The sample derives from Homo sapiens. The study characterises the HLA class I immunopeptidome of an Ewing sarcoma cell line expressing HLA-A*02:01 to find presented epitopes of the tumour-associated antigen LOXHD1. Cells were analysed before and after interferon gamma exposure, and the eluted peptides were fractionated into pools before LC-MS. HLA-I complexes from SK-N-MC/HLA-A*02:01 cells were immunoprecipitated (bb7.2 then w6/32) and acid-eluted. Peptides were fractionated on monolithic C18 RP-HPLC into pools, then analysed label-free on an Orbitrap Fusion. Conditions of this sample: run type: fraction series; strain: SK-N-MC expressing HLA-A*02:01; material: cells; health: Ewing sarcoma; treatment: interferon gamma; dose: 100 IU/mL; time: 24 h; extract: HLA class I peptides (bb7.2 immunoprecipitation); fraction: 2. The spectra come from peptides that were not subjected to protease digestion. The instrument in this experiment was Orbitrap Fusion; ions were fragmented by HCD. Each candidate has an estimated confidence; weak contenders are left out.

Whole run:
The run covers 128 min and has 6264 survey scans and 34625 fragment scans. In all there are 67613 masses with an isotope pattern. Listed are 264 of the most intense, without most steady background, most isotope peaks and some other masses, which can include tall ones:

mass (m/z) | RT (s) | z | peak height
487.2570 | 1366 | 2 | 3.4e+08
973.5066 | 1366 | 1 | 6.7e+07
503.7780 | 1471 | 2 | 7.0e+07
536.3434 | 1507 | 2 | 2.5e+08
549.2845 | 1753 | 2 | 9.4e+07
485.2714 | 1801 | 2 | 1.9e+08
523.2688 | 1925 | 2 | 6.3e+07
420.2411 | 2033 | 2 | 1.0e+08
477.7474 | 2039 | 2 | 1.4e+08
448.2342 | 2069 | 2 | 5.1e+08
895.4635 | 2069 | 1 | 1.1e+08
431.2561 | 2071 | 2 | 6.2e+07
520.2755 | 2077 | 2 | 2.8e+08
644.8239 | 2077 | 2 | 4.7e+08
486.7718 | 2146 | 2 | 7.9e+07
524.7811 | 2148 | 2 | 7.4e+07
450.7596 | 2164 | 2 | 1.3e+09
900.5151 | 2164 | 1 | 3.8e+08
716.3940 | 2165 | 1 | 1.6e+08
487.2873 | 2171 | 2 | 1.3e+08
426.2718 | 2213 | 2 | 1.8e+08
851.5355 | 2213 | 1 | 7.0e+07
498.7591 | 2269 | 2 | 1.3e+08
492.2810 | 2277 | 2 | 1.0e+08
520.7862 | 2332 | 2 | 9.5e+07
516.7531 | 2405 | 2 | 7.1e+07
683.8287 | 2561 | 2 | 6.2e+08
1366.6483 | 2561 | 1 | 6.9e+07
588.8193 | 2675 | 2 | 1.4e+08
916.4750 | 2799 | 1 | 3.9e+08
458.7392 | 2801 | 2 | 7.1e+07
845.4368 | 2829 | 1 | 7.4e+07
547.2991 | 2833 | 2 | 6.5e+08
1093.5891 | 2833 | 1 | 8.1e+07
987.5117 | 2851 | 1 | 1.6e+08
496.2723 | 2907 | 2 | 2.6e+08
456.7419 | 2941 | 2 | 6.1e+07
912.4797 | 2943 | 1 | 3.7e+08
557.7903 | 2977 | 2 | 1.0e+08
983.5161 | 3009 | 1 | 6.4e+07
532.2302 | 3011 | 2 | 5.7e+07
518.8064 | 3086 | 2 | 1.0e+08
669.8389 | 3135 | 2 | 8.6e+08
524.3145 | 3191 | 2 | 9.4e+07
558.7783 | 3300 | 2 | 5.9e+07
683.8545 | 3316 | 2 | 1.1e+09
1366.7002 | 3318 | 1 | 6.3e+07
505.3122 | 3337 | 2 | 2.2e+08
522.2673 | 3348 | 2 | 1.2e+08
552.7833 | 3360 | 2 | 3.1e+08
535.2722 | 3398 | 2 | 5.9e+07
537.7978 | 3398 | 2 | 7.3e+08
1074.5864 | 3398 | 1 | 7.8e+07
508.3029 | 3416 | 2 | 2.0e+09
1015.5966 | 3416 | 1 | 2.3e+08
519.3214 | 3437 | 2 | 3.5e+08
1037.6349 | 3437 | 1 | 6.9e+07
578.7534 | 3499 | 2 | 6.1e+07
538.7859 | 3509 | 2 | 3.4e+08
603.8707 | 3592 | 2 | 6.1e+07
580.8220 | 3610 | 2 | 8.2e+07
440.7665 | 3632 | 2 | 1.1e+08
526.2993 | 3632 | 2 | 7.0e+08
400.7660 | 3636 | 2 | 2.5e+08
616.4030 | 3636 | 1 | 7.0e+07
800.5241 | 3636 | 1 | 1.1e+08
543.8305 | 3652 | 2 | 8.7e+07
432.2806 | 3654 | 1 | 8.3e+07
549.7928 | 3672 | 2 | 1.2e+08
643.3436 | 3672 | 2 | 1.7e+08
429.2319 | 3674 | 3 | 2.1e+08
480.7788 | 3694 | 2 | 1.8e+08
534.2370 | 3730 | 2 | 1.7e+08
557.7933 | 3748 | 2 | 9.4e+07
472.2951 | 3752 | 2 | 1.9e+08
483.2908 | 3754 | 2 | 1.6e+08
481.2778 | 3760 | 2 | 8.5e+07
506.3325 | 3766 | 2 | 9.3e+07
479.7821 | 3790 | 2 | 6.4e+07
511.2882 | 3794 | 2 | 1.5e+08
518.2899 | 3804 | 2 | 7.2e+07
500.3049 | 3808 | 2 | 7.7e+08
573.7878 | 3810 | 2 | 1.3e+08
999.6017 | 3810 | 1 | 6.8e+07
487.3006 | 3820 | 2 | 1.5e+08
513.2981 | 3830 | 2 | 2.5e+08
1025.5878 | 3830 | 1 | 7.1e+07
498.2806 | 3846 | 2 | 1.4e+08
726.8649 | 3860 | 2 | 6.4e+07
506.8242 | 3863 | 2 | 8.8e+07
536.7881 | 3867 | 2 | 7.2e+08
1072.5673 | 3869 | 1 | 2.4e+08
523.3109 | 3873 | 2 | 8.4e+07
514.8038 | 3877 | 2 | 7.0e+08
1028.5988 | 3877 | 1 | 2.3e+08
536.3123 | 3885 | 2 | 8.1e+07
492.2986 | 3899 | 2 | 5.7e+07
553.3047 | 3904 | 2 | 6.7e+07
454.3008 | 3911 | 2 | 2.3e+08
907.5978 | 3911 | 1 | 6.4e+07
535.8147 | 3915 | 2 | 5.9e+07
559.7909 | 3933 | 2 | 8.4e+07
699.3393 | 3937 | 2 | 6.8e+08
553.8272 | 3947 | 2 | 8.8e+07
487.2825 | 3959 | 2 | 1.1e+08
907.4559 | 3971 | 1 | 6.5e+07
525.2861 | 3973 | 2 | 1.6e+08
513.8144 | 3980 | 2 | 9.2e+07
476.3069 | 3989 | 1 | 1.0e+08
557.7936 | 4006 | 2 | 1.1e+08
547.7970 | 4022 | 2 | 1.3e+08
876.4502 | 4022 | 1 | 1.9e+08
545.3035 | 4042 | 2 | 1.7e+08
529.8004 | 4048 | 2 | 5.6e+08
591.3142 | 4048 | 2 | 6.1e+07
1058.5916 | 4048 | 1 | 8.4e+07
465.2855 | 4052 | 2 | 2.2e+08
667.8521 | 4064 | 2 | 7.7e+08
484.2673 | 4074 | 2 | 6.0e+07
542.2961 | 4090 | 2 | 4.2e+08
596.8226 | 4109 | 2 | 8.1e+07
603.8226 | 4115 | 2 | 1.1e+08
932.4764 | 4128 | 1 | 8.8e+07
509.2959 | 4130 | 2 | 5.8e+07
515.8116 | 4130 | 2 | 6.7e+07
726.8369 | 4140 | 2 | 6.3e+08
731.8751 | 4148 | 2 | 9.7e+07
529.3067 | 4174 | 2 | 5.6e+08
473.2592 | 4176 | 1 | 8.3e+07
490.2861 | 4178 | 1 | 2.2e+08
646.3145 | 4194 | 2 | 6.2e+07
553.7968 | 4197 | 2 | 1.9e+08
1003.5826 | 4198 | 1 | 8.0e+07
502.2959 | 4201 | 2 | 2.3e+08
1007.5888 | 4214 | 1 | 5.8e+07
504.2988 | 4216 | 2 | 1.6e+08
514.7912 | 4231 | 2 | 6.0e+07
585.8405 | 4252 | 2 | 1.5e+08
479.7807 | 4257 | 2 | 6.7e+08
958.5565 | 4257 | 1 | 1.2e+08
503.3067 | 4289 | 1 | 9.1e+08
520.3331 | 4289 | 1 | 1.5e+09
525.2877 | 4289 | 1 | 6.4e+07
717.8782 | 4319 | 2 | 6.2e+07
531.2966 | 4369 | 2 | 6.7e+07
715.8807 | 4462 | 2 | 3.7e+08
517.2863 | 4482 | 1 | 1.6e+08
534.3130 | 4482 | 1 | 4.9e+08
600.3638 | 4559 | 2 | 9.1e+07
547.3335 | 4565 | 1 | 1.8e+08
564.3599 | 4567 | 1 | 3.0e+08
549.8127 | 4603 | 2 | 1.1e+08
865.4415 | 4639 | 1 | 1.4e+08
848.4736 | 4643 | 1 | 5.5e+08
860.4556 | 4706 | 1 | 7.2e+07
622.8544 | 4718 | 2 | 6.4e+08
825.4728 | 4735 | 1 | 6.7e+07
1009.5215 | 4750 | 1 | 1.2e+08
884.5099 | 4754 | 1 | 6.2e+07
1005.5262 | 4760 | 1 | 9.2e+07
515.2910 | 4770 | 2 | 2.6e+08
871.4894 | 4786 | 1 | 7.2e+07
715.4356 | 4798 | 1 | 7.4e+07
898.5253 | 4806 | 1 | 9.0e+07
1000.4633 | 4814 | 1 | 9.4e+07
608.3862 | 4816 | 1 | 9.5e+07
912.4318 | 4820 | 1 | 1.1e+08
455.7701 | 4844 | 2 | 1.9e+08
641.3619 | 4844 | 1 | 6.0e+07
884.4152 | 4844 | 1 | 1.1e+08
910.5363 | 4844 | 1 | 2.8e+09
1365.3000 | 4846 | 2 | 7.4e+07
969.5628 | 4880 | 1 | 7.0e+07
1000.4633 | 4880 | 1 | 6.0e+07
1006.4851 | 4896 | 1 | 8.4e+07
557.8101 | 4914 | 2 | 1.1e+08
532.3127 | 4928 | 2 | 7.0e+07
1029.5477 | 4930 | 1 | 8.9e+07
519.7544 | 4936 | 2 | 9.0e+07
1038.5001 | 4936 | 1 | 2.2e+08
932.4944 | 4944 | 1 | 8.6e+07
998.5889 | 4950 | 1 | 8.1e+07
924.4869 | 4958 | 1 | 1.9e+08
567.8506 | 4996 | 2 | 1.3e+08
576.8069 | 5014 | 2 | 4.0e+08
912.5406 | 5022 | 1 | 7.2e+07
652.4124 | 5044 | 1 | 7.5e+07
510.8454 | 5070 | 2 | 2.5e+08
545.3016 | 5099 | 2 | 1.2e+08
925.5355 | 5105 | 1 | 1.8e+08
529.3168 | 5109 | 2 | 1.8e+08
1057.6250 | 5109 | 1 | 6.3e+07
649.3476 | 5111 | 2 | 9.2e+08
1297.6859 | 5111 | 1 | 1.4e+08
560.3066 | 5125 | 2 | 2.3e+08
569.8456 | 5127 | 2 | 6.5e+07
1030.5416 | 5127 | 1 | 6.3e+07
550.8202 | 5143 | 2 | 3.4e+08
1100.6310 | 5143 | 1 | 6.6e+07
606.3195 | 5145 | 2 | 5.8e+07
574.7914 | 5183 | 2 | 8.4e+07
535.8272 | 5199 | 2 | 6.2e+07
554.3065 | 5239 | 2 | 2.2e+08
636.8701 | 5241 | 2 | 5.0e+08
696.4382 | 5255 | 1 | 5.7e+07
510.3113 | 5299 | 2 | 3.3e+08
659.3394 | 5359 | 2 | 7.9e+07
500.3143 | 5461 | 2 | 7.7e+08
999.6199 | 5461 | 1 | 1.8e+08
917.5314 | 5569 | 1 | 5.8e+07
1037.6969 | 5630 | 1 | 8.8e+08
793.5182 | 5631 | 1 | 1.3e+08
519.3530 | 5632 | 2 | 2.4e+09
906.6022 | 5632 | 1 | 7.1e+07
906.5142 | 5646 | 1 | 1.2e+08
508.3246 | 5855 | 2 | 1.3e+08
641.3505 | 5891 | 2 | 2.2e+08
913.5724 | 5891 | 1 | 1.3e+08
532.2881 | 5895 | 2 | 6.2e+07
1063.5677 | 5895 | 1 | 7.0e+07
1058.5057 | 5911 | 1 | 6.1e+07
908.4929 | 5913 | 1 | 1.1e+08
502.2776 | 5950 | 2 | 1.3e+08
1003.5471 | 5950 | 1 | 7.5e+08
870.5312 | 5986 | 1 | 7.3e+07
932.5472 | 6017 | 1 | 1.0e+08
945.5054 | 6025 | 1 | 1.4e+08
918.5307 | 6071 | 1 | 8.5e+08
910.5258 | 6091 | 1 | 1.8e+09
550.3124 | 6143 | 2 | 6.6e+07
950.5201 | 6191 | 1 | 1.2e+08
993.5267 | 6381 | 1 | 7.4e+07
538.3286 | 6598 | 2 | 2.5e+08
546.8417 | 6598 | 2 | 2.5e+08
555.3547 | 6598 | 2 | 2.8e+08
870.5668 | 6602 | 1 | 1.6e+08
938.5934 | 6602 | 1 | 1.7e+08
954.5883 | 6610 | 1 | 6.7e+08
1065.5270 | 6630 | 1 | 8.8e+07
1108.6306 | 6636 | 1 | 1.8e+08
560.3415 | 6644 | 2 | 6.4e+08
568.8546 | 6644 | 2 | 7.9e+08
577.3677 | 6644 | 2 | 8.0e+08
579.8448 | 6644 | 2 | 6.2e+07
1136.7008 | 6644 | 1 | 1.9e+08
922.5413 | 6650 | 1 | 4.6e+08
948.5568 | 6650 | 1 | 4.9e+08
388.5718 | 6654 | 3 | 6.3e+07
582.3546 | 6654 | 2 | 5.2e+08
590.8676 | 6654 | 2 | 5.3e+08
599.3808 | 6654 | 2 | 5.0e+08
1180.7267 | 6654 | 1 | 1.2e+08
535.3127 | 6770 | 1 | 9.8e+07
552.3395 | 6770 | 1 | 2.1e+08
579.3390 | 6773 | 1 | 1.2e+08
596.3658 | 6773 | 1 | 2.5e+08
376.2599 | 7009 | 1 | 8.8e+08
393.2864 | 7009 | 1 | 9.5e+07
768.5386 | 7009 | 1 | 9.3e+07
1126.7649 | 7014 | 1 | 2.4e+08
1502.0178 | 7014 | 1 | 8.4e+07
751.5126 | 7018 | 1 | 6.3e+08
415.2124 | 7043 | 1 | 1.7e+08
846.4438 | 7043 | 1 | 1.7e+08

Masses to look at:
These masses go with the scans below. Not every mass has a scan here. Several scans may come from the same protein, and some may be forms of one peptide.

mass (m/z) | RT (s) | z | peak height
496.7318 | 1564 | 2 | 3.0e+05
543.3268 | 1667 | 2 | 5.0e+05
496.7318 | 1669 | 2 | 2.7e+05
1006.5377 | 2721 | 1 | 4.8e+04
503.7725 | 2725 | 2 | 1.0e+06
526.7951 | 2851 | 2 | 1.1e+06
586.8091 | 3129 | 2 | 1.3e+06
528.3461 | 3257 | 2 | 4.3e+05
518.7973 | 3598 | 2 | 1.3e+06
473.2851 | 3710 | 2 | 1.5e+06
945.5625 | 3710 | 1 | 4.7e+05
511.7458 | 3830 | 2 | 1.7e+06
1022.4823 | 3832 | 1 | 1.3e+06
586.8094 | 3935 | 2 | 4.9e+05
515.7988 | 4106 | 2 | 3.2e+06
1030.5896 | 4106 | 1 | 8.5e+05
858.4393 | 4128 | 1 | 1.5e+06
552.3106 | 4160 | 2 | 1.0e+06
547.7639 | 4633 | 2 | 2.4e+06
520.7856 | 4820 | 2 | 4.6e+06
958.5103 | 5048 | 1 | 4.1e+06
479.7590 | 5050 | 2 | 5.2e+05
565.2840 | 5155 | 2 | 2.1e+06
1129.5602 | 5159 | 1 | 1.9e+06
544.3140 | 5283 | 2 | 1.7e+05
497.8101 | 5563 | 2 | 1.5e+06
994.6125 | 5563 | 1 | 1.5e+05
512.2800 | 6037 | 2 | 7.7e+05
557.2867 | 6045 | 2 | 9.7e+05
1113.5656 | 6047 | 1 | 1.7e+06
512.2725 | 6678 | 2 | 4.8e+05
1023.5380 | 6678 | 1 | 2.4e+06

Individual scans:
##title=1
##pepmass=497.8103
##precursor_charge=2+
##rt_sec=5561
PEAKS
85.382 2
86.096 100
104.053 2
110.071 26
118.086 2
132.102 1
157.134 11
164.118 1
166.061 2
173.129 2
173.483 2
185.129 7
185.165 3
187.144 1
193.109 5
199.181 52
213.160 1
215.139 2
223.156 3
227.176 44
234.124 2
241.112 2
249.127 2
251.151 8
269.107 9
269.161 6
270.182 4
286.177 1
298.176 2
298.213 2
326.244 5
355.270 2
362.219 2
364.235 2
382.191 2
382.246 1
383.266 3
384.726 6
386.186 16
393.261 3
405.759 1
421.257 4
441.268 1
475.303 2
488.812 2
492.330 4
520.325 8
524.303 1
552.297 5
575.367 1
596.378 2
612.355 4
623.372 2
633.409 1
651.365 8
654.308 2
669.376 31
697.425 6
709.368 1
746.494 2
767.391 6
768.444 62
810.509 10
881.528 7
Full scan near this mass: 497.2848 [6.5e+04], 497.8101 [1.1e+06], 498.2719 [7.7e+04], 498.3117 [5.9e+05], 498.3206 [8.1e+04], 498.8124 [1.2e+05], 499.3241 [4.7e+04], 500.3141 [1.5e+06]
Sequence: ILVGLLHMV (almost certain, 99%)
Peak identities: {"immonium L/I": 86.096, "y7": 768.444, "a2": 199.181, "b2": 227.176, "y6": 669.376, "immonium H": 110.071, "y3": 386.186, "internal HM": 269.107, "internal LH": 251.151, "y8": 881.528, "y7^2": 384.726, "b3": 326.244, "internal LVG": 270.182, "internal GLLH": 421.257, "y5": 612.355, "internal LV-CO": 185.165, "b4": 383.266, "internal LH-CO": 223.156, "internal LHM": 382.191, "internal HM-CO": 241.112, "y2": 249.127, "internal LLH": 364.235, "y1": 118.086, "immonium M": 104.053, "b7": 746.494, "a4": 355.270, "internal LV": 213.160, "y8^2": 441.268}
Probable second peptide in the scan: AILTTLIHL (2+), giving y1 132.102, b2 185.129, y2 269.161, b3 298.213, y3 382.246, y5 596.378, y6 697.425, y7 810.509

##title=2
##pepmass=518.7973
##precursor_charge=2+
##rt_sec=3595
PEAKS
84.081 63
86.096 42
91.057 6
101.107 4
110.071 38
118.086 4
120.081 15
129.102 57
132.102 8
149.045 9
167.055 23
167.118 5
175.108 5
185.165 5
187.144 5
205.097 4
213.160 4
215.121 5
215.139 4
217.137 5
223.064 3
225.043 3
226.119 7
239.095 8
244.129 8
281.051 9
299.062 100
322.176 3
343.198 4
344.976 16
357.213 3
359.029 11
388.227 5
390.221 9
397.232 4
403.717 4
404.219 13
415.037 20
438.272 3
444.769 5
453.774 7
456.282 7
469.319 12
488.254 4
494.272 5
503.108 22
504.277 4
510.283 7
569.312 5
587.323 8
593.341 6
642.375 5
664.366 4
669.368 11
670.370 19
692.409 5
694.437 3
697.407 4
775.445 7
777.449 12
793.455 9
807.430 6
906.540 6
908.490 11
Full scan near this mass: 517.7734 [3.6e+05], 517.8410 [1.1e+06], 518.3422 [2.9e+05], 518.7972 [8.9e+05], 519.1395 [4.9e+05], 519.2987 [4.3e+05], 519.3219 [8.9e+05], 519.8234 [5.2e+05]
Sequence: KMIDKVFGV (almost certain, 98%)
Peak identities: {"immonium K-NH3": 84.081, "immonium L/I": 86.096, "immonium F": 120.081, "y7": 777.449, "y8": 908.490, "parent-NH3^2": 510.283, "y2": 175.108, "b4": 488.254, "y6": 664.366, "b6-H2O": 697.407, "a1": 101.107, "y1": 118.086, "y3": 322.176}
Probable second peptide in the scan: KLDHVVTII (2+), giving y1 132.102, b3 357.213, b4 494.272, b5 593.341, b6 692.409, b7 793.455, b8 906.540

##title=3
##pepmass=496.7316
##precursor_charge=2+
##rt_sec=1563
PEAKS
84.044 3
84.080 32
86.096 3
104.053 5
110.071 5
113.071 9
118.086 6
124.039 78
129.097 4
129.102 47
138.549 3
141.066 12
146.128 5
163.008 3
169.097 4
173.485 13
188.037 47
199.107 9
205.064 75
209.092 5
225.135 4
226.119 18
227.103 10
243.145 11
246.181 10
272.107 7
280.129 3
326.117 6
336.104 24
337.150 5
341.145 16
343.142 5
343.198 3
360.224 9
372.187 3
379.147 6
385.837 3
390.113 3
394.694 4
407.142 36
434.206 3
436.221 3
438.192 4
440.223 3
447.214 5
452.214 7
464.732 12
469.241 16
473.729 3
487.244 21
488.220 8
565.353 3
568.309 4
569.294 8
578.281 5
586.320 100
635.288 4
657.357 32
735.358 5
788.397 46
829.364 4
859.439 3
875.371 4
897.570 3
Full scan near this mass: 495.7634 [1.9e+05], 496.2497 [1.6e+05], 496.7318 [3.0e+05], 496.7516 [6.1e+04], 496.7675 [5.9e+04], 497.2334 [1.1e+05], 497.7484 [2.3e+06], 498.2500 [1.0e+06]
Sequence: GM[+15.9949]MAPENKV (almost certain, 99%)
Peak identities: {"y5": 586.320, "b2": 205.064, "y7": 788.397, "b4": 407.142, "y6": 657.357, "immonium K-NH3": 84.080, "b3": 336.104, "internal PEN": 341.145, "internal PENK": 469.241, "b2-CH4SO": 141.066, "parent-CH4SO^2": 464.732, "internal NK": 243.145, "y2": 246.181, "internal PE": 227.103, "y3": 360.224, "internal PE-CO": 199.107, "parent-NH3^2": 488.220, "y5-NH3": 569.294, "b3-CH4SO": 272.107, "y1": 118.086, "a4": 379.147, "b4-CH4SO": 343.142, "internal PE-H2O": 209.092, "immonium M": 104.053, "b8^2": 438.192, "internal AP": 169.097, "y5-H2O": 568.309, "b8": 875.371, "internal ENK": 372.187, "y3-NH3": 343.198, "immonium E-H2O": 84.044}

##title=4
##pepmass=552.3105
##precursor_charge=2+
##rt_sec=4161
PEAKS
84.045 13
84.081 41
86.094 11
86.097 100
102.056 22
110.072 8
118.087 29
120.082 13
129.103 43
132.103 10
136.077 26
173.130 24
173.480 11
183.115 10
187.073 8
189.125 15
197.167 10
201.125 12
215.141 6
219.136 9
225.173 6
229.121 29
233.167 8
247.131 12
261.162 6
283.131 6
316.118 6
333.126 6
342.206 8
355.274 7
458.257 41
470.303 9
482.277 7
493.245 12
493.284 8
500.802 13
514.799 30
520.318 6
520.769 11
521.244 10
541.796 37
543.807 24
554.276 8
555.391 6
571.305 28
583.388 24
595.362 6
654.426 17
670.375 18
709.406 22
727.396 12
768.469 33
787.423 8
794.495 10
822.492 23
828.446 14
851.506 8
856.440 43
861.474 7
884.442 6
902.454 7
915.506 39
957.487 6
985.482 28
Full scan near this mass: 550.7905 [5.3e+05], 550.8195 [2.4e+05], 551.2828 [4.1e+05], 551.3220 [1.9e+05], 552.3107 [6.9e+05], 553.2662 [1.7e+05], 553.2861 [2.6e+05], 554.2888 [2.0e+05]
Sequence: KILDIANM[+15.9949]LG (almost certain, 99%)
Peak identities: {"immonium L/I": 86.097, "b8^2": 458.257, "immonium K-NH3": 84.081, "b8": 915.506, "b7": 768.469, "b9^2": 514.799, "b5": 583.388, "parent-NH3^2": 543.807, "b6": 654.426, "y2": 189.125, "y5": 521.244, "b4": 470.303, "internal ILD": 342.206, "b8-CH4SO": 851.506, "b3": 355.274, "internal ANM[+15.9949]": 333.126, "a5": 555.391, "parent-CH4SO^2": 520.318}

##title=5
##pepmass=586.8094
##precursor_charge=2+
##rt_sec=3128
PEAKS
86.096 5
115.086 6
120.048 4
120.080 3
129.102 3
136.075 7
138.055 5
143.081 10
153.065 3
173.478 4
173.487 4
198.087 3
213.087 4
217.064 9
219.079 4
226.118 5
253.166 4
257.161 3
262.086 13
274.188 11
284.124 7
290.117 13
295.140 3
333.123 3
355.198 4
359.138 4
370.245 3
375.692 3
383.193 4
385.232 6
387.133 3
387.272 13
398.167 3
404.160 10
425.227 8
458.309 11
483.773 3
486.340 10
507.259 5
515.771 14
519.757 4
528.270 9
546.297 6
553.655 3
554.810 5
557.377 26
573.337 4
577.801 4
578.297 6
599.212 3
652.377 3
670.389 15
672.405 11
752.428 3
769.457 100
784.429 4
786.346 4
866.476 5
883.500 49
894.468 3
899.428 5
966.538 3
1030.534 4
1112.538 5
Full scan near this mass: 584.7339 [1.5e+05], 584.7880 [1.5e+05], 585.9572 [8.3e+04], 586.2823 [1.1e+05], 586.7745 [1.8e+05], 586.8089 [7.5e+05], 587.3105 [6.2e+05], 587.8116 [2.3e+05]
Sequence: AAM[+15.9949]NPDAVLRV (almost certain, 99%)
Peak identities: {"y7": 769.457, "y8": 883.500, "y5": 557.377, "y9^2": 515.771, "y3": 387.272, "b3": 290.117, "internal M[+15.9949]N": 262.086, "y6": 672.405, "y2": 274.188, "b4": 404.160, "b2": 143.081, "y4": 486.340, "b10^2": 528.270, "internal PDA": 284.124, "y7^2": 385.232, "a2": 115.086, "parent-NH3^2": 578.297, "b9": 899.428, "y9-NH3^2": 507.259, "y8-NH3": 866.476, "immonium L/I": 86.096, "b3-CH4SO": 226.118, "parent-CH4SO^2": 554.810, "internal M[+15.9949]NP": 359.138, "b8": 786.346, "internal PD": 213.087, "internal PDAV": 383.193, "parent-H2O^2": 577.801, "y9": 1030.534, "internal AM[+15.9949]": 219.079, "b10-NH3^2": 519.757, "internal NPDA": 398.167, "internal AM[+15.9949]N": 333.123, "y9-CH4SO": 966.538, "y2-NH3": 257.161, "y9-CH4SO^2": 483.773, "y7-NH3": 752.428, "b6-NH3": 599.212, "b4-NH3": 387.133, "internal PDAVLR": 652.377, "y3-NH3": 370.245}

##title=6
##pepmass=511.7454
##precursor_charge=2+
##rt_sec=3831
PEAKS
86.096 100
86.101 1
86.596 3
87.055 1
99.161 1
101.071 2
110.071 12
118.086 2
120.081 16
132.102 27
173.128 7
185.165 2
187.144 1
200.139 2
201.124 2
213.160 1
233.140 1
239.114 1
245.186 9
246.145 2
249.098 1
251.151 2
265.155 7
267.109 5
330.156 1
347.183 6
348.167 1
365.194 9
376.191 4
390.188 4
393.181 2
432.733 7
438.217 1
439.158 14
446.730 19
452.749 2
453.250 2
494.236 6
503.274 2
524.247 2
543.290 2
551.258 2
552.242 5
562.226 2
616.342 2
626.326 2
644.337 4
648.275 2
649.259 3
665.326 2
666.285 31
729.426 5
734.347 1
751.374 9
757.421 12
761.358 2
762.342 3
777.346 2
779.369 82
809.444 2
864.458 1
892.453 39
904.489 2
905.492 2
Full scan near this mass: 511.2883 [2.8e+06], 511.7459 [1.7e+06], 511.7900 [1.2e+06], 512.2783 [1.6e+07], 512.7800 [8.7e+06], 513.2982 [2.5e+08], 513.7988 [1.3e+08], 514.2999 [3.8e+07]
Sequence: SLQDSVM[+15.9949]NL (almost certain, 98%)
Peak identities: {"immonium L/I": 86.096, "y1": 132.102, "a2": 173.128, "b2": 201.124, "y2": 246.145, "y3": 393.181, "immonium Q": 101.071, "b7": 777.346, "immonium N": 87.055}

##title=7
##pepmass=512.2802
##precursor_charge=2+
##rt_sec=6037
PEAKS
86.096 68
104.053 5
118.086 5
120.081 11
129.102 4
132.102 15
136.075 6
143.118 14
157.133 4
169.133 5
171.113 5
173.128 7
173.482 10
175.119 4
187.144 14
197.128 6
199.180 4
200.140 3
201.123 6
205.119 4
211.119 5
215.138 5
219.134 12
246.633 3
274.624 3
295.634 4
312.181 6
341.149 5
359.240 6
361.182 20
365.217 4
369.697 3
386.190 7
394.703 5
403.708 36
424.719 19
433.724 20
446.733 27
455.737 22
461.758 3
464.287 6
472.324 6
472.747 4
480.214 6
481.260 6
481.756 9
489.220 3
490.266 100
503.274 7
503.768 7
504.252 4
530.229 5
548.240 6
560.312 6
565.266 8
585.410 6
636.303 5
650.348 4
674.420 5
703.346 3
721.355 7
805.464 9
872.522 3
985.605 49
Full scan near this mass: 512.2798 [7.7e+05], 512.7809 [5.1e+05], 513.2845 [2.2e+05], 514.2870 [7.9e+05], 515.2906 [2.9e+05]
Sequence: unidentified

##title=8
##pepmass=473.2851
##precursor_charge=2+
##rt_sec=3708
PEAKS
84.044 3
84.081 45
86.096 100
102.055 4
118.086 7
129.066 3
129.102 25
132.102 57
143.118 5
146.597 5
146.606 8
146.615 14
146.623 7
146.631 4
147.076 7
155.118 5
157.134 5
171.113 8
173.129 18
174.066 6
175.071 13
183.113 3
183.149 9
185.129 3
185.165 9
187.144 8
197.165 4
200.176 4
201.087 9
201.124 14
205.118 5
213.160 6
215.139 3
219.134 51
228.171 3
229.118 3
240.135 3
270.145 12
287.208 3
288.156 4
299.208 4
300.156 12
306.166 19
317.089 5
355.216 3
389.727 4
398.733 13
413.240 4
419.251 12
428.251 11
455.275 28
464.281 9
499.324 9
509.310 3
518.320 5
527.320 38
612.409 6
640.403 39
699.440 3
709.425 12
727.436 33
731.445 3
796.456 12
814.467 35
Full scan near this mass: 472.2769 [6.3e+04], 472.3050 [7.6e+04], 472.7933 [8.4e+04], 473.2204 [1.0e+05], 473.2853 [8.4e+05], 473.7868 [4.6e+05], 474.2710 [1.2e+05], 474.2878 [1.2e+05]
Sequence: KVAEVLSSL (almost certain, 99%)
Peak identities: {"immonium L/I": 86.096, "y1": 132.102, "y2": 219.134, "immonium K-NH3": 84.081, "b6": 640.403, "b5": 527.320, "b8": 814.467, "b7": 727.436, "y3": 306.166, "y2-H2O": 201.124, "b8-H2O^2": 398.733, "internal SS": 175.071, "b8-H2O": 796.456, "internal VAE": 300.156, "b7-H2O": 709.425, "y4": 419.251, "b4": 428.251, "internal AE": 201.087, "parent-H2O^2": 464.281, "internal VL-CO": 185.165, "a5": 499.324, "internal VA": 171.113, "internal SS-CO": 147.076, "a6": 612.409, "internal VL": 213.160, "y5": 518.320, "internal VA-CO": 143.118, "internal AEVL": 413.240, "y3-H2O": 288.156, "b3": 299.208, "immonium E": 102.055, "a2": 200.176, "immonium E-H2O": 84.044, "b5-H2O": 509.310, "a7": 699.440, "b2": 228.171, "b7-H2O^2": 355.216, "internal EV": 229.118}

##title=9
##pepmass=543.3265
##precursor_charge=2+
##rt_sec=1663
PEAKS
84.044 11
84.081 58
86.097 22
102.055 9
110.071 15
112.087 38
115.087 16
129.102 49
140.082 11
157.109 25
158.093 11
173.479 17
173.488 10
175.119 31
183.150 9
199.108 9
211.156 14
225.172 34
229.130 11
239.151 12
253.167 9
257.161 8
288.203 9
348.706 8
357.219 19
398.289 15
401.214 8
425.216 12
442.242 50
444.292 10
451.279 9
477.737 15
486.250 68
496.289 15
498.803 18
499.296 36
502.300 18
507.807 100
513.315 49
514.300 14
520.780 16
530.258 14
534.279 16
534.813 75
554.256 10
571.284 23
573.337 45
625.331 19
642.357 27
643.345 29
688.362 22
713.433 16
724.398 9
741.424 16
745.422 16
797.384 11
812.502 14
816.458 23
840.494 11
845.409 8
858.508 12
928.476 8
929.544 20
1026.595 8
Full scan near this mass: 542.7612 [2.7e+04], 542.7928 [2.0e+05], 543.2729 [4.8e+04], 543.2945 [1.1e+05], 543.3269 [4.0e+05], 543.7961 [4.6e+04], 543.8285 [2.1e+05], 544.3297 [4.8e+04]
Sequence: RLKDEVVRA (almost certain, 99%)
Peak identities: {"parent-NH3^2": 534.813, "immonium K-NH3": 84.081, "b4": 513.315, "y5": 573.337, "immonium R-NH3": 112.087, "b5": 642.357, "y7": 816.458, "y6": 688.362, "immonium L/I": 86.097, "y8": 929.544, "b5-NH3": 625.331, "b8^2": 498.803, "b6": 741.424, "a6": 713.433, "b4-NH3": 496.289, "b3": 398.289, "a7": 812.502, "b7": 840.494, "immonium E-H2O": 84.044, "y2-NH3": 229.130, "y4": 444.292, "immonium E": 102.055, "b2-NH3": 253.167, "b6-NH3": 724.398, "b4^2": 257.161}

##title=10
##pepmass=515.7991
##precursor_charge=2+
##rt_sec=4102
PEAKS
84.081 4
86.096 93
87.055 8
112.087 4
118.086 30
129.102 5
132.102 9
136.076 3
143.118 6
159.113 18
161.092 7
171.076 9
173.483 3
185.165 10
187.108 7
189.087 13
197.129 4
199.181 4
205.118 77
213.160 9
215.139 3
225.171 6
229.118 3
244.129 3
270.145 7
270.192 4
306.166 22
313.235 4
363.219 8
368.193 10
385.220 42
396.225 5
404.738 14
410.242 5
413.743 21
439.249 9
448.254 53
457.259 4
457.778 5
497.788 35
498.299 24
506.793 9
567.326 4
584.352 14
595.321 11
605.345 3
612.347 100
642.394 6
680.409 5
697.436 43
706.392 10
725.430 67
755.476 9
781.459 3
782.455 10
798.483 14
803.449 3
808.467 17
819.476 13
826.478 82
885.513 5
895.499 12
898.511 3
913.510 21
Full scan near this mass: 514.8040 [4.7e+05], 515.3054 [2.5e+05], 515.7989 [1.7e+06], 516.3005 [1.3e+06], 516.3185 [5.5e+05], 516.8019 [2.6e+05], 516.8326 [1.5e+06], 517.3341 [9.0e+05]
Sequence: RLDINITSV (almost certain, 99%)
Peak identities: {"b5": 612.347, "immonium L/I": 86.096, "b7": 826.478, "y2": 205.118, "b6": 725.430, "b8-H2O^2": 448.254, "a6": 697.436, "b3": 385.220, "y1": 118.086, "b4": 498.299, "y3": 306.166, "b7^2": 413.743, "b8": 913.510, "b7-H2O": 808.467, "b7-H2O^2": 404.738, "a5": 584.352, "a7": 798.483, "internal TS": 189.087, "b8-H2O": 895.499, "b5-NH3": 595.321, "b3-NH3": 368.193, "internal TS-H2O": 171.076, "parent-H2O^2": 506.793, "immonium N": 87.055, "b6^2": 363.219, "y2-H2O": 187.108, "internal TS-CO": 161.092, "a8": 885.513, "b8^2": 457.259, "b2": 270.192, "immonium R-NH3": 112.087, "internal IT-H2O": 197.129, "internal IT": 215.139, "internal LD": 229.118}

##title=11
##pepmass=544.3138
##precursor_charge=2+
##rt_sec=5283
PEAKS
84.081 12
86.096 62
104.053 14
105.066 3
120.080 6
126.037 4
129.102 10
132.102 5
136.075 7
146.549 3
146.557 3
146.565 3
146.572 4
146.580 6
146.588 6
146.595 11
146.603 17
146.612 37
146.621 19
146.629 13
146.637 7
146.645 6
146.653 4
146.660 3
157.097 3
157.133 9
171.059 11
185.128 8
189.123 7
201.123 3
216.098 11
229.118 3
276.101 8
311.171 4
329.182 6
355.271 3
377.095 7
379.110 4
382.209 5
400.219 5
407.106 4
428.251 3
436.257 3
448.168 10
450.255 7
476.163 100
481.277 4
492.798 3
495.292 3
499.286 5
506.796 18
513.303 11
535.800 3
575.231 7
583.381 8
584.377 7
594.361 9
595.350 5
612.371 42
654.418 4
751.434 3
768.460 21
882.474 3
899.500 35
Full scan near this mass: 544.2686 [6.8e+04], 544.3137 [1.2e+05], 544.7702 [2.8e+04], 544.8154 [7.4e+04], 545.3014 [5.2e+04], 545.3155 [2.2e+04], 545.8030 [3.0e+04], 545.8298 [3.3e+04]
Compared with scan 4, the neutral mass is about 15.99 Da lighter. Shared peaks include scan 4's b3, b5, b6, b7 and y2. Moved by the same mass, divided by the ion's charge: that scan's b8 to 899.500, b8^2 to 450.255, b9^2 to 506.796.
Sequence: KILDIANMLG (almost certain, 99%)
Peak identities: {"immonium L/I": 86.096, "b8": 899.500, "b7": 768.460, "b9^2": 506.796, "immonium M": 104.053, "immonium K-NH3": 84.081, "b5": 583.381, "b8^2": 450.255, "y2": 189.123, "b6": 654.418, "b7-NH3": 751.434, "b3": 355.271, "b8-NH3": 882.474, "parent-NH3^2": 535.800}

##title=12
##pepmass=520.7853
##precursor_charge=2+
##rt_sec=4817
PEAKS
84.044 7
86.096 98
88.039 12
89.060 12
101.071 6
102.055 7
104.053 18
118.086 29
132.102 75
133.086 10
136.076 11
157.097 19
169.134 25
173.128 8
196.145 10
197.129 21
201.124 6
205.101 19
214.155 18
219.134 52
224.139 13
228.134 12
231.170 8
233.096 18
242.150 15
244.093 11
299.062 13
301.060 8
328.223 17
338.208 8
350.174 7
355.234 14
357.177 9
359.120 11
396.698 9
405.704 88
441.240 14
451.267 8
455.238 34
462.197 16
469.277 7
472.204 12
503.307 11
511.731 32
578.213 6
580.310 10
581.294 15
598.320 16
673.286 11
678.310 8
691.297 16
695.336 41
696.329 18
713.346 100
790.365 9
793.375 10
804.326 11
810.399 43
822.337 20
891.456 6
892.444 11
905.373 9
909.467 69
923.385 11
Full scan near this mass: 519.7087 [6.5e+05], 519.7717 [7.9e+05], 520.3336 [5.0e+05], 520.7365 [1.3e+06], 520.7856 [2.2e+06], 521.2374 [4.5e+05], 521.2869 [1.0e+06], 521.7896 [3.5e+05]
Sequence: QLLNEDPVL (almost certain, 99%)
Peak identities: {"b6": 713.346, "immonium L/I": 86.096, "y1": 132.102, "b8": 909.467, "b7": 810.399, "b6-H2O": 695.336, "internal PV-CO": 169.134, "internal PV": 197.129, "a2": 214.155, "y3": 328.223, "b5": 598.320, "b5-NH3": 581.294, "b2": 242.150, "b3": 355.234, "b2-H2O": 224.139, "internal LN": 228.134, "internal LNED": 472.204, "immonium D": 88.039, "b8-NH3": 892.444, "internal NED": 359.120, "internal NE": 244.093, "b7-NH3": 793.375, "b5-H2O": 580.310, "internal LNE": 357.177, "b3-NH3": 338.208, "b4-H2O": 451.267, "y2": 231.170, "immonium E-H2O": 84.044, "b4": 469.277, "immonium E": 102.055, "a1": 101.071, "b8-H2O": 891.456}
Probable second peptide in the scan: TMEDTLMTV (2+), giving y1 118.086, y2 219.134, b2 233.096, y3 350.174, b5 578.213, b6 691.297, b7 822.337, b8 923.385

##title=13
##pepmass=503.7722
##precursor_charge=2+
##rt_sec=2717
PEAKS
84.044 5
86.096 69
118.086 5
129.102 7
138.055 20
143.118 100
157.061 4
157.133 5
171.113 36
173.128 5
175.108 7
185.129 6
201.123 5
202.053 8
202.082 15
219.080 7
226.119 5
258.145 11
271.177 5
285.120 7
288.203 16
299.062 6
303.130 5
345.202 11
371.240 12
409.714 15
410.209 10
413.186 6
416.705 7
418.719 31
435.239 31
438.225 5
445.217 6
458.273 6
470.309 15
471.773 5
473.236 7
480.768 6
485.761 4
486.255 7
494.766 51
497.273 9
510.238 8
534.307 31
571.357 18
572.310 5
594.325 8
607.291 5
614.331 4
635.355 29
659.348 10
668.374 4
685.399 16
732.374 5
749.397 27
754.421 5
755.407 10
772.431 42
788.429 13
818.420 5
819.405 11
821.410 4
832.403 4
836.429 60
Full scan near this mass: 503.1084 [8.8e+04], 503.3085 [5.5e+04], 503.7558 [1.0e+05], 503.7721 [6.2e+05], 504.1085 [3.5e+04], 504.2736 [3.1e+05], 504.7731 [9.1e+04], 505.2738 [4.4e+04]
Sequence: GLSNTVM[+15.9949]RL (almost certain, 99%)
Peak identities: {"a2": 143.118, "immonium L/I": 86.096, "y7": 836.429, "parent-H2O^2": 494.766, "y7-CH4SO": 772.431, "b2": 171.113, "y7^2": 418.719, "y3": 435.239, "y4": 534.307, "y5": 635.355, "y6": 749.397, "y5-CH4SO": 571.357, "y6-CH4SO": 685.399, "y2": 288.203, "y4-CH4SO": 470.309, "y7-H2O^2": 409.714, "internal SN": 202.082, "y3-CH4SO": 371.240, "b3": 258.145, "y7-NH3": 819.405, "y7-NH3^2": 410.209, "internal SNT-H2O": 285.120, "b5": 473.236, "y7-H2O": 818.420, "y2-NH3": 271.177, "internal LS": 201.123, "b8^2": 438.225, "b6": 572.310, "parent-CH4SO^2": 471.773, "internal LS-CO": 173.128, "y6-NH3": 732.374, "internal SNT": 303.130}
Probable second peptide in the scan: AM[+15.9949]PPPPPQGV (2+), giving y1 118.086, y2 175.108, b2 219.080, b4 413.186, y5 497.273, b5 510.238, y6 594.325, b6 607.291, y8 788.429, b8 832.403

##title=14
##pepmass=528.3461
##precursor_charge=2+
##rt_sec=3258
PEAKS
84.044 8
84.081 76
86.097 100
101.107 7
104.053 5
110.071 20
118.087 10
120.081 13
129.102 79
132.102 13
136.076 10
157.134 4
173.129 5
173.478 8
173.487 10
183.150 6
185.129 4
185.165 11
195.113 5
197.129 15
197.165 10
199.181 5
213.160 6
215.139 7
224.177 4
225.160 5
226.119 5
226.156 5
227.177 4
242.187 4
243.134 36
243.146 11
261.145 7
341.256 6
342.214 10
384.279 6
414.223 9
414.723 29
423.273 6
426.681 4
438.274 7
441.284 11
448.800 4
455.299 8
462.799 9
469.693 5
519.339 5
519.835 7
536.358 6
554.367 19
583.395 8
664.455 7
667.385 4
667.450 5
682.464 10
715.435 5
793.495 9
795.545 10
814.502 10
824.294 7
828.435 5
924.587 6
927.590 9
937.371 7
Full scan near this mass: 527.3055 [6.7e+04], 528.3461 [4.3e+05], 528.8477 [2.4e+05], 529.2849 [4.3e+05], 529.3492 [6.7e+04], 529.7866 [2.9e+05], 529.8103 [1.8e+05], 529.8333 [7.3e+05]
Sequence: KLVNKVIEL (almost certain, 99%)
Peak identities: {"immonium L/I": 86.097, "immonium K-NH3": 84.081, "y2-H2O": 243.134, "y1": 132.102, "internal VNKV": 441.284, "internal VNK": 342.214, "b7": 795.545, "b6": 682.464, "y7": 814.502, "b8^2": 462.799, "y8": 927.590, "b4": 455.299, "b5": 583.395, "immonium E-H2O": 84.044, "parent-NH3^2": 519.835, "b4-NH3": 438.274, "b6-H2O": 664.455, "a1": 101.107, "y2": 261.145, "b8": 924.587, "b3": 341.256, "y6": 715.435, "b2-NH3": 225.160, "parent-H2O^2": 519.339, "b2-H2O": 224.177, "b2": 242.187}

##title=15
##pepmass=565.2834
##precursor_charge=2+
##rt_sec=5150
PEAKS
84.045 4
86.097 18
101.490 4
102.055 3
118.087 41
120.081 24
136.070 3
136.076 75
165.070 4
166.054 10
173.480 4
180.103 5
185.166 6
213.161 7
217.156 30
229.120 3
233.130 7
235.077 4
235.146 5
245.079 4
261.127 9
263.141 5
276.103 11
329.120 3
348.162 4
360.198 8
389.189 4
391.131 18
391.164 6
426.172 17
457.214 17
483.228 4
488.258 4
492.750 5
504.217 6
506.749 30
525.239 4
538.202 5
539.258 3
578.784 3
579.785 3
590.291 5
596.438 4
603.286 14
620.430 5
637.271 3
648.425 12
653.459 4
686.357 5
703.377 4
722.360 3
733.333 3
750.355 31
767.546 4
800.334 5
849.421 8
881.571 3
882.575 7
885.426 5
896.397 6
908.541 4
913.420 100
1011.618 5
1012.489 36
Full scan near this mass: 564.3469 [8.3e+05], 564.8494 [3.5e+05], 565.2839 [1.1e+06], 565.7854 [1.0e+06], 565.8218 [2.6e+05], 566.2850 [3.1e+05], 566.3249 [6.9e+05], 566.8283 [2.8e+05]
Sequence: VLM[+15.9949]QDFYVV (almost certain, 99%)
Peak identities: {"b7": 913.420, "immonium Y": 136.076, "y1": 118.087, "b8": 1012.489, "b6": 750.355, "y2": 217.156, "immonium F": 120.081, "internal M[+15.9949]QD": 391.131, "immonium L/I": 86.097, "internal DFY": 426.172, "b5": 603.286, "internal M[+15.9949]Q": 276.103, "internal LM[+15.9949]": 261.127, "b3": 360.198, "b7-CH4SO": 849.421, "b2": 213.161, "a2": 185.166, "internal LM[+15.9949]QD": 504.217, "internal QDF": 391.164, "b7-NH3": 896.397, "b6-CH4SO": 686.357, "a7": 885.426, "internal YV-CO": 235.146, "internal M[+15.9949]QDF": 538.202, "internal YV": 263.141, "internal LM[+15.9949]Q": 389.189, "internal DFYV": 525.239, "immonium Q-NH3": 84.045, "b4": 488.258, "a6": 722.360, "b6-NH3": 733.333}

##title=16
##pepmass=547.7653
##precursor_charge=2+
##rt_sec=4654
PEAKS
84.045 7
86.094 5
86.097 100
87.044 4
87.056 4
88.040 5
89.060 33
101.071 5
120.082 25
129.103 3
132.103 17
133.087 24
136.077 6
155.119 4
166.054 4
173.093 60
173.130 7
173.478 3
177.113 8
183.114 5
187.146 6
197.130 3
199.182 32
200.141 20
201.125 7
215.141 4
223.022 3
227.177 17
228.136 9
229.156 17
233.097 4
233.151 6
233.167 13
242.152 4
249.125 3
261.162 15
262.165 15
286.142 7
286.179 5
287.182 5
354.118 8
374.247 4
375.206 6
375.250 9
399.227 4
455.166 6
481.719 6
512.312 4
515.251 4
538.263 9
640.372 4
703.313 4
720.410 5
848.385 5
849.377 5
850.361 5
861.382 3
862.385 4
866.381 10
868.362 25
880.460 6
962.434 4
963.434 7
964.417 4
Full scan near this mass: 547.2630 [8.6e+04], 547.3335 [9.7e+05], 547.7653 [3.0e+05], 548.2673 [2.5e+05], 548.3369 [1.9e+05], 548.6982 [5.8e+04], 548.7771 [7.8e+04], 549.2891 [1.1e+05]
Sequence: DLLGIQTGMM[+15.9949] (more likely than not, 65%); DLLGIQTGM[+15.9949]M (less likely, 15%)
Peak identities for the leading candidate: {"immonium L/I": 86.097, "y3": 354.118, "immonium Q-NH3": 84.045, "a2": 201.125, "y4": 455.166, "a1": 88.040, "immonium Q": 101.071, "y1": 166.054, "b6": 640.372, "b4": 399.227, "b5": 512.312, "y2-CH4SO": 233.097}

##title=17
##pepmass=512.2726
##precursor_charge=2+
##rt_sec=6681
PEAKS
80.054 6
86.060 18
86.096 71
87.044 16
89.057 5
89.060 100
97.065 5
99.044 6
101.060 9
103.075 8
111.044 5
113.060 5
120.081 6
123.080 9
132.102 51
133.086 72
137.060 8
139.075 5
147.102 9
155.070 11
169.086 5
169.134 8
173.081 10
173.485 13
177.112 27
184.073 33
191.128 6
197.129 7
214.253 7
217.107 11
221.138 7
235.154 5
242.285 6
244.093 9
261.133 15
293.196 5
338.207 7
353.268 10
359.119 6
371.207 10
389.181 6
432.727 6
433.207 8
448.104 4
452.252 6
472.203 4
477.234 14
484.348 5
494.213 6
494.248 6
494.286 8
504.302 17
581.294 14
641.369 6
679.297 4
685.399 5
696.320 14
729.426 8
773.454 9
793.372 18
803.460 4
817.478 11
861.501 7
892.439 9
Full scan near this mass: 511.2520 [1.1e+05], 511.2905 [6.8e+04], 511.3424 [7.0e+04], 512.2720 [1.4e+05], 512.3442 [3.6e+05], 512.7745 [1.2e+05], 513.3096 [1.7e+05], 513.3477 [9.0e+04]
Compared with scan 12, this peptide measures about 17.03 Da lighter. Shared peaks include that scan's y1. Moved by the same mass: that scan's b3 to 338.207, b4 to 452.252, b5 to 581.294, b6 to 696.320, b7 to 793.372.
Sequence: [-17.0265]-QLLNEDPVL (almost certain, 99%)
Peak identities: {"immonium L/I": 86.096, "y1": 132.102, "b7": 793.372, "b6": 696.320, "b5": 581.294, "b8": 892.439, "a2": 197.129, "b3": 338.207, "b4": 452.252, "internal NED": 359.119, "internal LNED": 472.203, "b6-NH3": 679.297}

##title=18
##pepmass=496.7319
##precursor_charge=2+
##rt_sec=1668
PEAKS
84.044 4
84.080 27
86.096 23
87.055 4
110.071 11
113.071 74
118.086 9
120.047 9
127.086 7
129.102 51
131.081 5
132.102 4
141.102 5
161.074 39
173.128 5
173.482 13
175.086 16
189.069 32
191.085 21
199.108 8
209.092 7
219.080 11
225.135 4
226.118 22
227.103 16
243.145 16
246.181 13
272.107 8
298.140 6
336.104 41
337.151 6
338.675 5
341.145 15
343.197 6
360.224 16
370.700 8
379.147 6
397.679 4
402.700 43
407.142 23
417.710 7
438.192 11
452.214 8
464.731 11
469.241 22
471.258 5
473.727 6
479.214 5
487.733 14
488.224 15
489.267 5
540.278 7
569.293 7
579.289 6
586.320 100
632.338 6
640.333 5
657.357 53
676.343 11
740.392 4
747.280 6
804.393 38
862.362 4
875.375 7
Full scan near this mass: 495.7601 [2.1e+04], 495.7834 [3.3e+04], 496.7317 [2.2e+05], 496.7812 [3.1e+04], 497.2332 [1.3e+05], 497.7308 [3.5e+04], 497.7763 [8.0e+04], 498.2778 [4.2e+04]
Same precursor as scan 3, but 2 min later. A modification may sit on another residue here, which would move the fragments between the two sites. The peaks in common include scan 3's b4, b8, b8^2, y1, y2, y3, y5 and y6.
Sequence: GMM[+15.9949]APENKV (almost certain, 99%)
Peak identities: {"y5": 586.320, "y6": 657.357, "y7^2": 402.700, "b3": 336.104, "a2": 161.074, "y7": 804.393, "b2": 189.069, "immonium K-NH3": 84.080, "b4": 407.142, "internal PENK": 469.241, "internal M[+15.9949]A-CO": 191.085, "internal PE": 227.103, "y3": 360.224, "internal NK": 243.145, "internal PEN": 341.145, "y2": 246.181, "internal M[+15.9949]A": 219.080, "b8^2": 438.192, "parent-CH4SO^2": 464.731, "y1": 118.086, "y7-CH4SO^2": 370.700, "b3-CH4SO": 272.107, "internal PE-CO": 199.108, "internal PE-H2O": 209.092, "y5-NH3": 569.293, "b8": 875.375, "b7": 747.280, "y3-NH3": 343.197, "internal APE": 298.140, "a4": 379.147, "y4-H2O": 471.258, "y6-NH3": 640.333, "y4": 489.267, "immonium E-H2O": 84.044, "immonium N": 87.055, "y7-CH4SO": 740.392}

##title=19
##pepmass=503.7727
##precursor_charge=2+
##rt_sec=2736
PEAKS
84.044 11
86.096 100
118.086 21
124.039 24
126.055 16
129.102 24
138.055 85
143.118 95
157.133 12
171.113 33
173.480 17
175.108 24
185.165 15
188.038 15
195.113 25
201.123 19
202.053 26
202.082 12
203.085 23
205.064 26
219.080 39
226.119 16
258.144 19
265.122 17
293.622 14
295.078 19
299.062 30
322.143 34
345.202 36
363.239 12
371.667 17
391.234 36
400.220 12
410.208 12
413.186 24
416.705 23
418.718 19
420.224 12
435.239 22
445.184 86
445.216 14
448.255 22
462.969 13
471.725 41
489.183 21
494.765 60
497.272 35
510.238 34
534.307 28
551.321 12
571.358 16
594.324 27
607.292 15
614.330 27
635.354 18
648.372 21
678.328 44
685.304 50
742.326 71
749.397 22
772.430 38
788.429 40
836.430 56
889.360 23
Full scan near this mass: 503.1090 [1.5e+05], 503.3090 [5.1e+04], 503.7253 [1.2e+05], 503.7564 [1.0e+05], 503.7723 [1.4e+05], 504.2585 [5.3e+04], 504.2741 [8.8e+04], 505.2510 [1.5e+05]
The same precursor as scan 13 and at about the same time. Recurring here: that scan's b2, b3, y3, y4, y5, y6, y7 and y7^2.
Sequence: GLSNTVM[+15.9949]RL (almost certain, 99%)
Peak identities: {"immonium L/I": 86.096, "a2": 143.118, "parent-H2O^2": 494.765, "y7": 836.430, "y7-CH4SO": 772.430, "b2": 171.113, "y4": 534.307, "y6": 749.397, "y3": 435.239, "b3": 258.144, "y7^2": 418.718, "y5": 635.354, "y5-CH4SO": 571.358, "y7-NH3^2": 410.208}
Probable second peptide in the scan: AM[+15.9949]PPPPPQGV (2+), giving y1 118.086, y2 175.108, b2 219.080, y4 400.220, b4 413.186, y5 497.272, b5 510.238, y6 594.324, b6 607.292, y8 788.429

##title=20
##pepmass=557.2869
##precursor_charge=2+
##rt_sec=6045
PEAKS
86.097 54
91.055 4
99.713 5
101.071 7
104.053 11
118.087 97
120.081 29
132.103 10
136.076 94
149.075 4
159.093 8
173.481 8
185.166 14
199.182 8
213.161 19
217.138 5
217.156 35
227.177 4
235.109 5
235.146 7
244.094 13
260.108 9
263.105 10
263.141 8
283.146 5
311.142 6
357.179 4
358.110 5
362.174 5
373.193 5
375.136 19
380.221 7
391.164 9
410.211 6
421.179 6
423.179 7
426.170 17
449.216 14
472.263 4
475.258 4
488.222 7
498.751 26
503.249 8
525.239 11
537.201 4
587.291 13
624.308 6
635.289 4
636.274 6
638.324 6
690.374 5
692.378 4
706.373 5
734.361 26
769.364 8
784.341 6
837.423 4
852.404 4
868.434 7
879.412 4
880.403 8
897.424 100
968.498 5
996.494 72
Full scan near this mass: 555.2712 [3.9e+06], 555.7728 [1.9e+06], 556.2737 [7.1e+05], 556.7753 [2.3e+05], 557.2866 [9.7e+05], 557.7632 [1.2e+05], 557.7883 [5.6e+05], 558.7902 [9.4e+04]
Relative to scan 15, the neutral mass is about 15.99 Da lighter. Recurring here: scan 15's b2, y1 and y2. Moved by the same mass: scan 15's b4 to 472.263, b5 to 587.291, b6 to 734.361, b7 to 897.424, b8 to 996.494.
Sequence: VLMQDFYVV (almost certain, 99%)
Peak identities: {"b7": 897.424, "y1": 118.087, "immonium Y": 136.076, "b8": 996.494, "immonium L/I": 86.097, "y2": 217.156, "immonium F": 120.081, "b6": 734.361, "b2": 213.161, "internal MQD": 375.136, "internal DFY": 426.170, "a2": 185.166, "b5": 587.291, "internal QD": 244.094, "internal DFYV": 525.239, "immonium M": 104.053, "internal DF": 263.105, "internal MQ": 260.108, "internal QDF": 391.164, "b7-NH3": 880.403, "internal YV": 263.141, "internal YV-CO": 235.146, "internal LMQD": 488.222, "immonium Q": 101.071, "y3": 380.221, "internal FY": 311.142, "internal FYV": 410.211, "y5-H2O": 624.308, "internal LMQ": 373.193, "internal FY-CO": 283.146, "a8": 968.498, "internal DF-CO": 235.109, "b7-H2O": 879.412, "b4": 472.263}

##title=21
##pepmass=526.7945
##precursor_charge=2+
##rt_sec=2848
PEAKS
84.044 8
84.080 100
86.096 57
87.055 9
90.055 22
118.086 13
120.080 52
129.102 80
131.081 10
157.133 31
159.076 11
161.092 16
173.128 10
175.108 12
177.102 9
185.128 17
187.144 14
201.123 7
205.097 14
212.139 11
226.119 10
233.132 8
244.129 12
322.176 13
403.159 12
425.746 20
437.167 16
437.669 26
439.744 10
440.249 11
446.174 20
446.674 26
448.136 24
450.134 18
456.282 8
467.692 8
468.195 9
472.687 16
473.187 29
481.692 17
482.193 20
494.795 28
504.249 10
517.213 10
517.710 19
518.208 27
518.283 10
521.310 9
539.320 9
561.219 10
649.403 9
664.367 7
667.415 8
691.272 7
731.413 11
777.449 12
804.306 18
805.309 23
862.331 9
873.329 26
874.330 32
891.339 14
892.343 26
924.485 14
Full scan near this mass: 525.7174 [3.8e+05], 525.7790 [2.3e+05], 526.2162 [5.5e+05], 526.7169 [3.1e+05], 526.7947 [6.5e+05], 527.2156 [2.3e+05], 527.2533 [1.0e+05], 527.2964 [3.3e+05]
Relative to scan 2, this peptide measures about 15.99 Da heavier. Shared peaks include scan 2's y1, y2, y3, y6 and y7. Moved by the same mass: scan 2's b4 to 504.249, y8 to 924.485.
Sequence: KM[+15.9949]IDKVFGV (almost certain, 99%)
Peak identities: {"immonium K-NH3": 84.080, "immonium L/I": 86.096, "immonium F": 120.080, "parent-CH4SO^2": 494.795, "y8": 924.485, "y1": 118.086, "y3": 322.176, "y7": 777.449, "y2": 175.108, "b2-CH4SO": 212.139, "b6": 731.413, "b4-CH4SO": 440.249, "b7^2": 439.744, "parent-NH3^2": 518.283, "b4": 504.249, "b6-CH4SO": 667.415, "y6": 664.367}

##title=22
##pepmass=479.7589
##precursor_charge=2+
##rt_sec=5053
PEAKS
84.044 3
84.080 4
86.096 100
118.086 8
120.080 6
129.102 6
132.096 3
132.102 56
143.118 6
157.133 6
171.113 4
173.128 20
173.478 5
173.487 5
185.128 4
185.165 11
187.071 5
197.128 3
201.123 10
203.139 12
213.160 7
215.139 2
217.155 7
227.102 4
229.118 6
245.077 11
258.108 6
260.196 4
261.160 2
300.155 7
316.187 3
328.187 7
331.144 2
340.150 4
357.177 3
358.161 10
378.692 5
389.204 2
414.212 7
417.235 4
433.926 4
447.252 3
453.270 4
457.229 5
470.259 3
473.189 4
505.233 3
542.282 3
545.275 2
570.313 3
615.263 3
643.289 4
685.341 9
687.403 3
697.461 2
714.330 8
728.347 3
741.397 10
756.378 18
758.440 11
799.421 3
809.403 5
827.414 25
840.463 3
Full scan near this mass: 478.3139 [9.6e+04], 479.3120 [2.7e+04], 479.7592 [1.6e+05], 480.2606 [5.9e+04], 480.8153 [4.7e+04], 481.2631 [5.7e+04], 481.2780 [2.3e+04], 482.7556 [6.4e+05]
Sequence: VLDEIDAAL (almost certain, 99%)
Peak identities: {"immonium L/I": 86.096, "y1": 132.102, "b8": 827.414, "b7": 756.378, "y2": 203.139, "internal DE": 245.077, "a2": 185.165, "internal LD-CO": 201.123, "internal LDE": 358.161, "b6": 685.341, "internal IDA": 300.155, "b3": 328.187, "b2": 213.160, "internal LD": 229.118, "internal DAA": 258.108, "internal DA": 187.071, "b8-H2O": 809.403, "b4": 457.229, "internal DEID": 473.189, "internal LDE-H2O": 340.150, "y2-H2O": 185.128, "immonium E-H2O": 84.044, "y7-H2O": 728.347, "b5": 570.313, "a8": 799.421, "y4": 389.204}

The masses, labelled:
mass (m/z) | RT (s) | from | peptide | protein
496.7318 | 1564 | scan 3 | GM[+15.9949]MAPENKV | CEP170
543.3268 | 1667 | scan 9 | RLKDEVVRA | SMC1A
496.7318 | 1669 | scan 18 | GMM[+15.9949]APENKV | CEP170
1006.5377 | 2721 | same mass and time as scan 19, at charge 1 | GLSNTVM[+15.9949]RL | GOSR2
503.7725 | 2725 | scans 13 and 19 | GLSNTVM[+15.9949]RL | GOSR2
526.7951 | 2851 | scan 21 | KM[+15.9949]IDKVFGV | CEP170
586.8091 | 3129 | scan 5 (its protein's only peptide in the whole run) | AAM[+15.9949]NPDAVLRV | BPNT1 (rests on one peptide)
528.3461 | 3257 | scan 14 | KLVNKVIEL | RAB3GAP2
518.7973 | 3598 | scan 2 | KMIDKVFGV | CEP170
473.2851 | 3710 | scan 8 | KVAEVLSSL | FASTKD2
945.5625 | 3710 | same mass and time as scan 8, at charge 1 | KVAEVLSSL | FASTKD2
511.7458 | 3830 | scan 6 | SLQDSVM[+15.9949]NL | VPS13D
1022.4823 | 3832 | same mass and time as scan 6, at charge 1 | SLQDSVM[+15.9949]NL | VPS13D
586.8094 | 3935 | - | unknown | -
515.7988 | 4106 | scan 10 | RLDINITSV | VPS13D
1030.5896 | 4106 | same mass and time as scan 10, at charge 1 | RLDINITSV | VPS13D
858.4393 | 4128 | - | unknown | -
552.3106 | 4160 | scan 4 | KILDIANM[+15.9949]LG | GOSR2
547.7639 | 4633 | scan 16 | DLLGIQTGMM[+15.9949] (site uncertain) | CEP170
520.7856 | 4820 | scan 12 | QLLNEDPVL | RAB3GAP2
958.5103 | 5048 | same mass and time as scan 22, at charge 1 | VLDEIDAAL | SMC1A
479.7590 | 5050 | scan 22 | VLDEIDAAL | SMC1A
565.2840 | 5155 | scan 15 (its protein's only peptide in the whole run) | VLM[+15.9949]QDFYVV | PIP5K1A (or a close relative) (rests on one peptide)
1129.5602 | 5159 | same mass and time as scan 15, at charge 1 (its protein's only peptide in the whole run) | VLM[+15.9949]QDFYVV | PIP5K1A (or a close relative) (rests on one peptide)
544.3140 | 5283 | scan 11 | KILDIANMLG | GOSR2
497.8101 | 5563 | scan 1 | ILVGLLHMV | ORMDL2
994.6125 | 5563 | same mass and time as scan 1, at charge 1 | ILVGLLHMV | ORMDL2
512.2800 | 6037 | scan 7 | unknown | -
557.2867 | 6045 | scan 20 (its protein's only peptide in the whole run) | VLMQDFYVV | PIP5K1A (or a close relative) (rests on one peptide)
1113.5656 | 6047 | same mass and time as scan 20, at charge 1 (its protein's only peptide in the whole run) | VLMQDFYVV | PIP5K1A (or a close relative) (rests on one peptide)
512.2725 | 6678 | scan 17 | [-17.0265]-QLLNEDPVL | RAB3GAP2
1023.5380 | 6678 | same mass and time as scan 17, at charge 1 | [-17.0265]-QLLNEDPVL | RAB3GAP2

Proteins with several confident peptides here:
- Scans 2, 3, 16, 18 and 21: 3 peptides of Centrosomal protein of 170 kDa (CEP170, Q5SW79). These scans cover residues 318-333 and 518-526 of its 1584 residues.
- Scans 4, 11, 13 and 19: 2 peptides of Golgi SNAP receptor complex member 2 (GOSR2, O14653). These scans cover residues 164-181 of its 212 residues.
- Scans 6 and 10: 2 peptides of Intermembrane lipid transfer protein VPS13D (VPS13D, Q5THJ4). These scans cover residues 926-934 and 2799-2807 of its 4388 residues.
- Scans 9 and 22: 2 peptides of Structural maintenance of chromosomes protein 1A (SMC1A, Q14683). These scans cover residues 211-219 and 1154-1162 of its 1233 residues.
- Scans 12, 14 and 17: 2 peptides of Rab3 GTPase-activating protein non-catalytic subunit (RAB3GAP2, Q9H2M9). These scans cover residues 178-186 and 1359-1367 of its 1393 residues.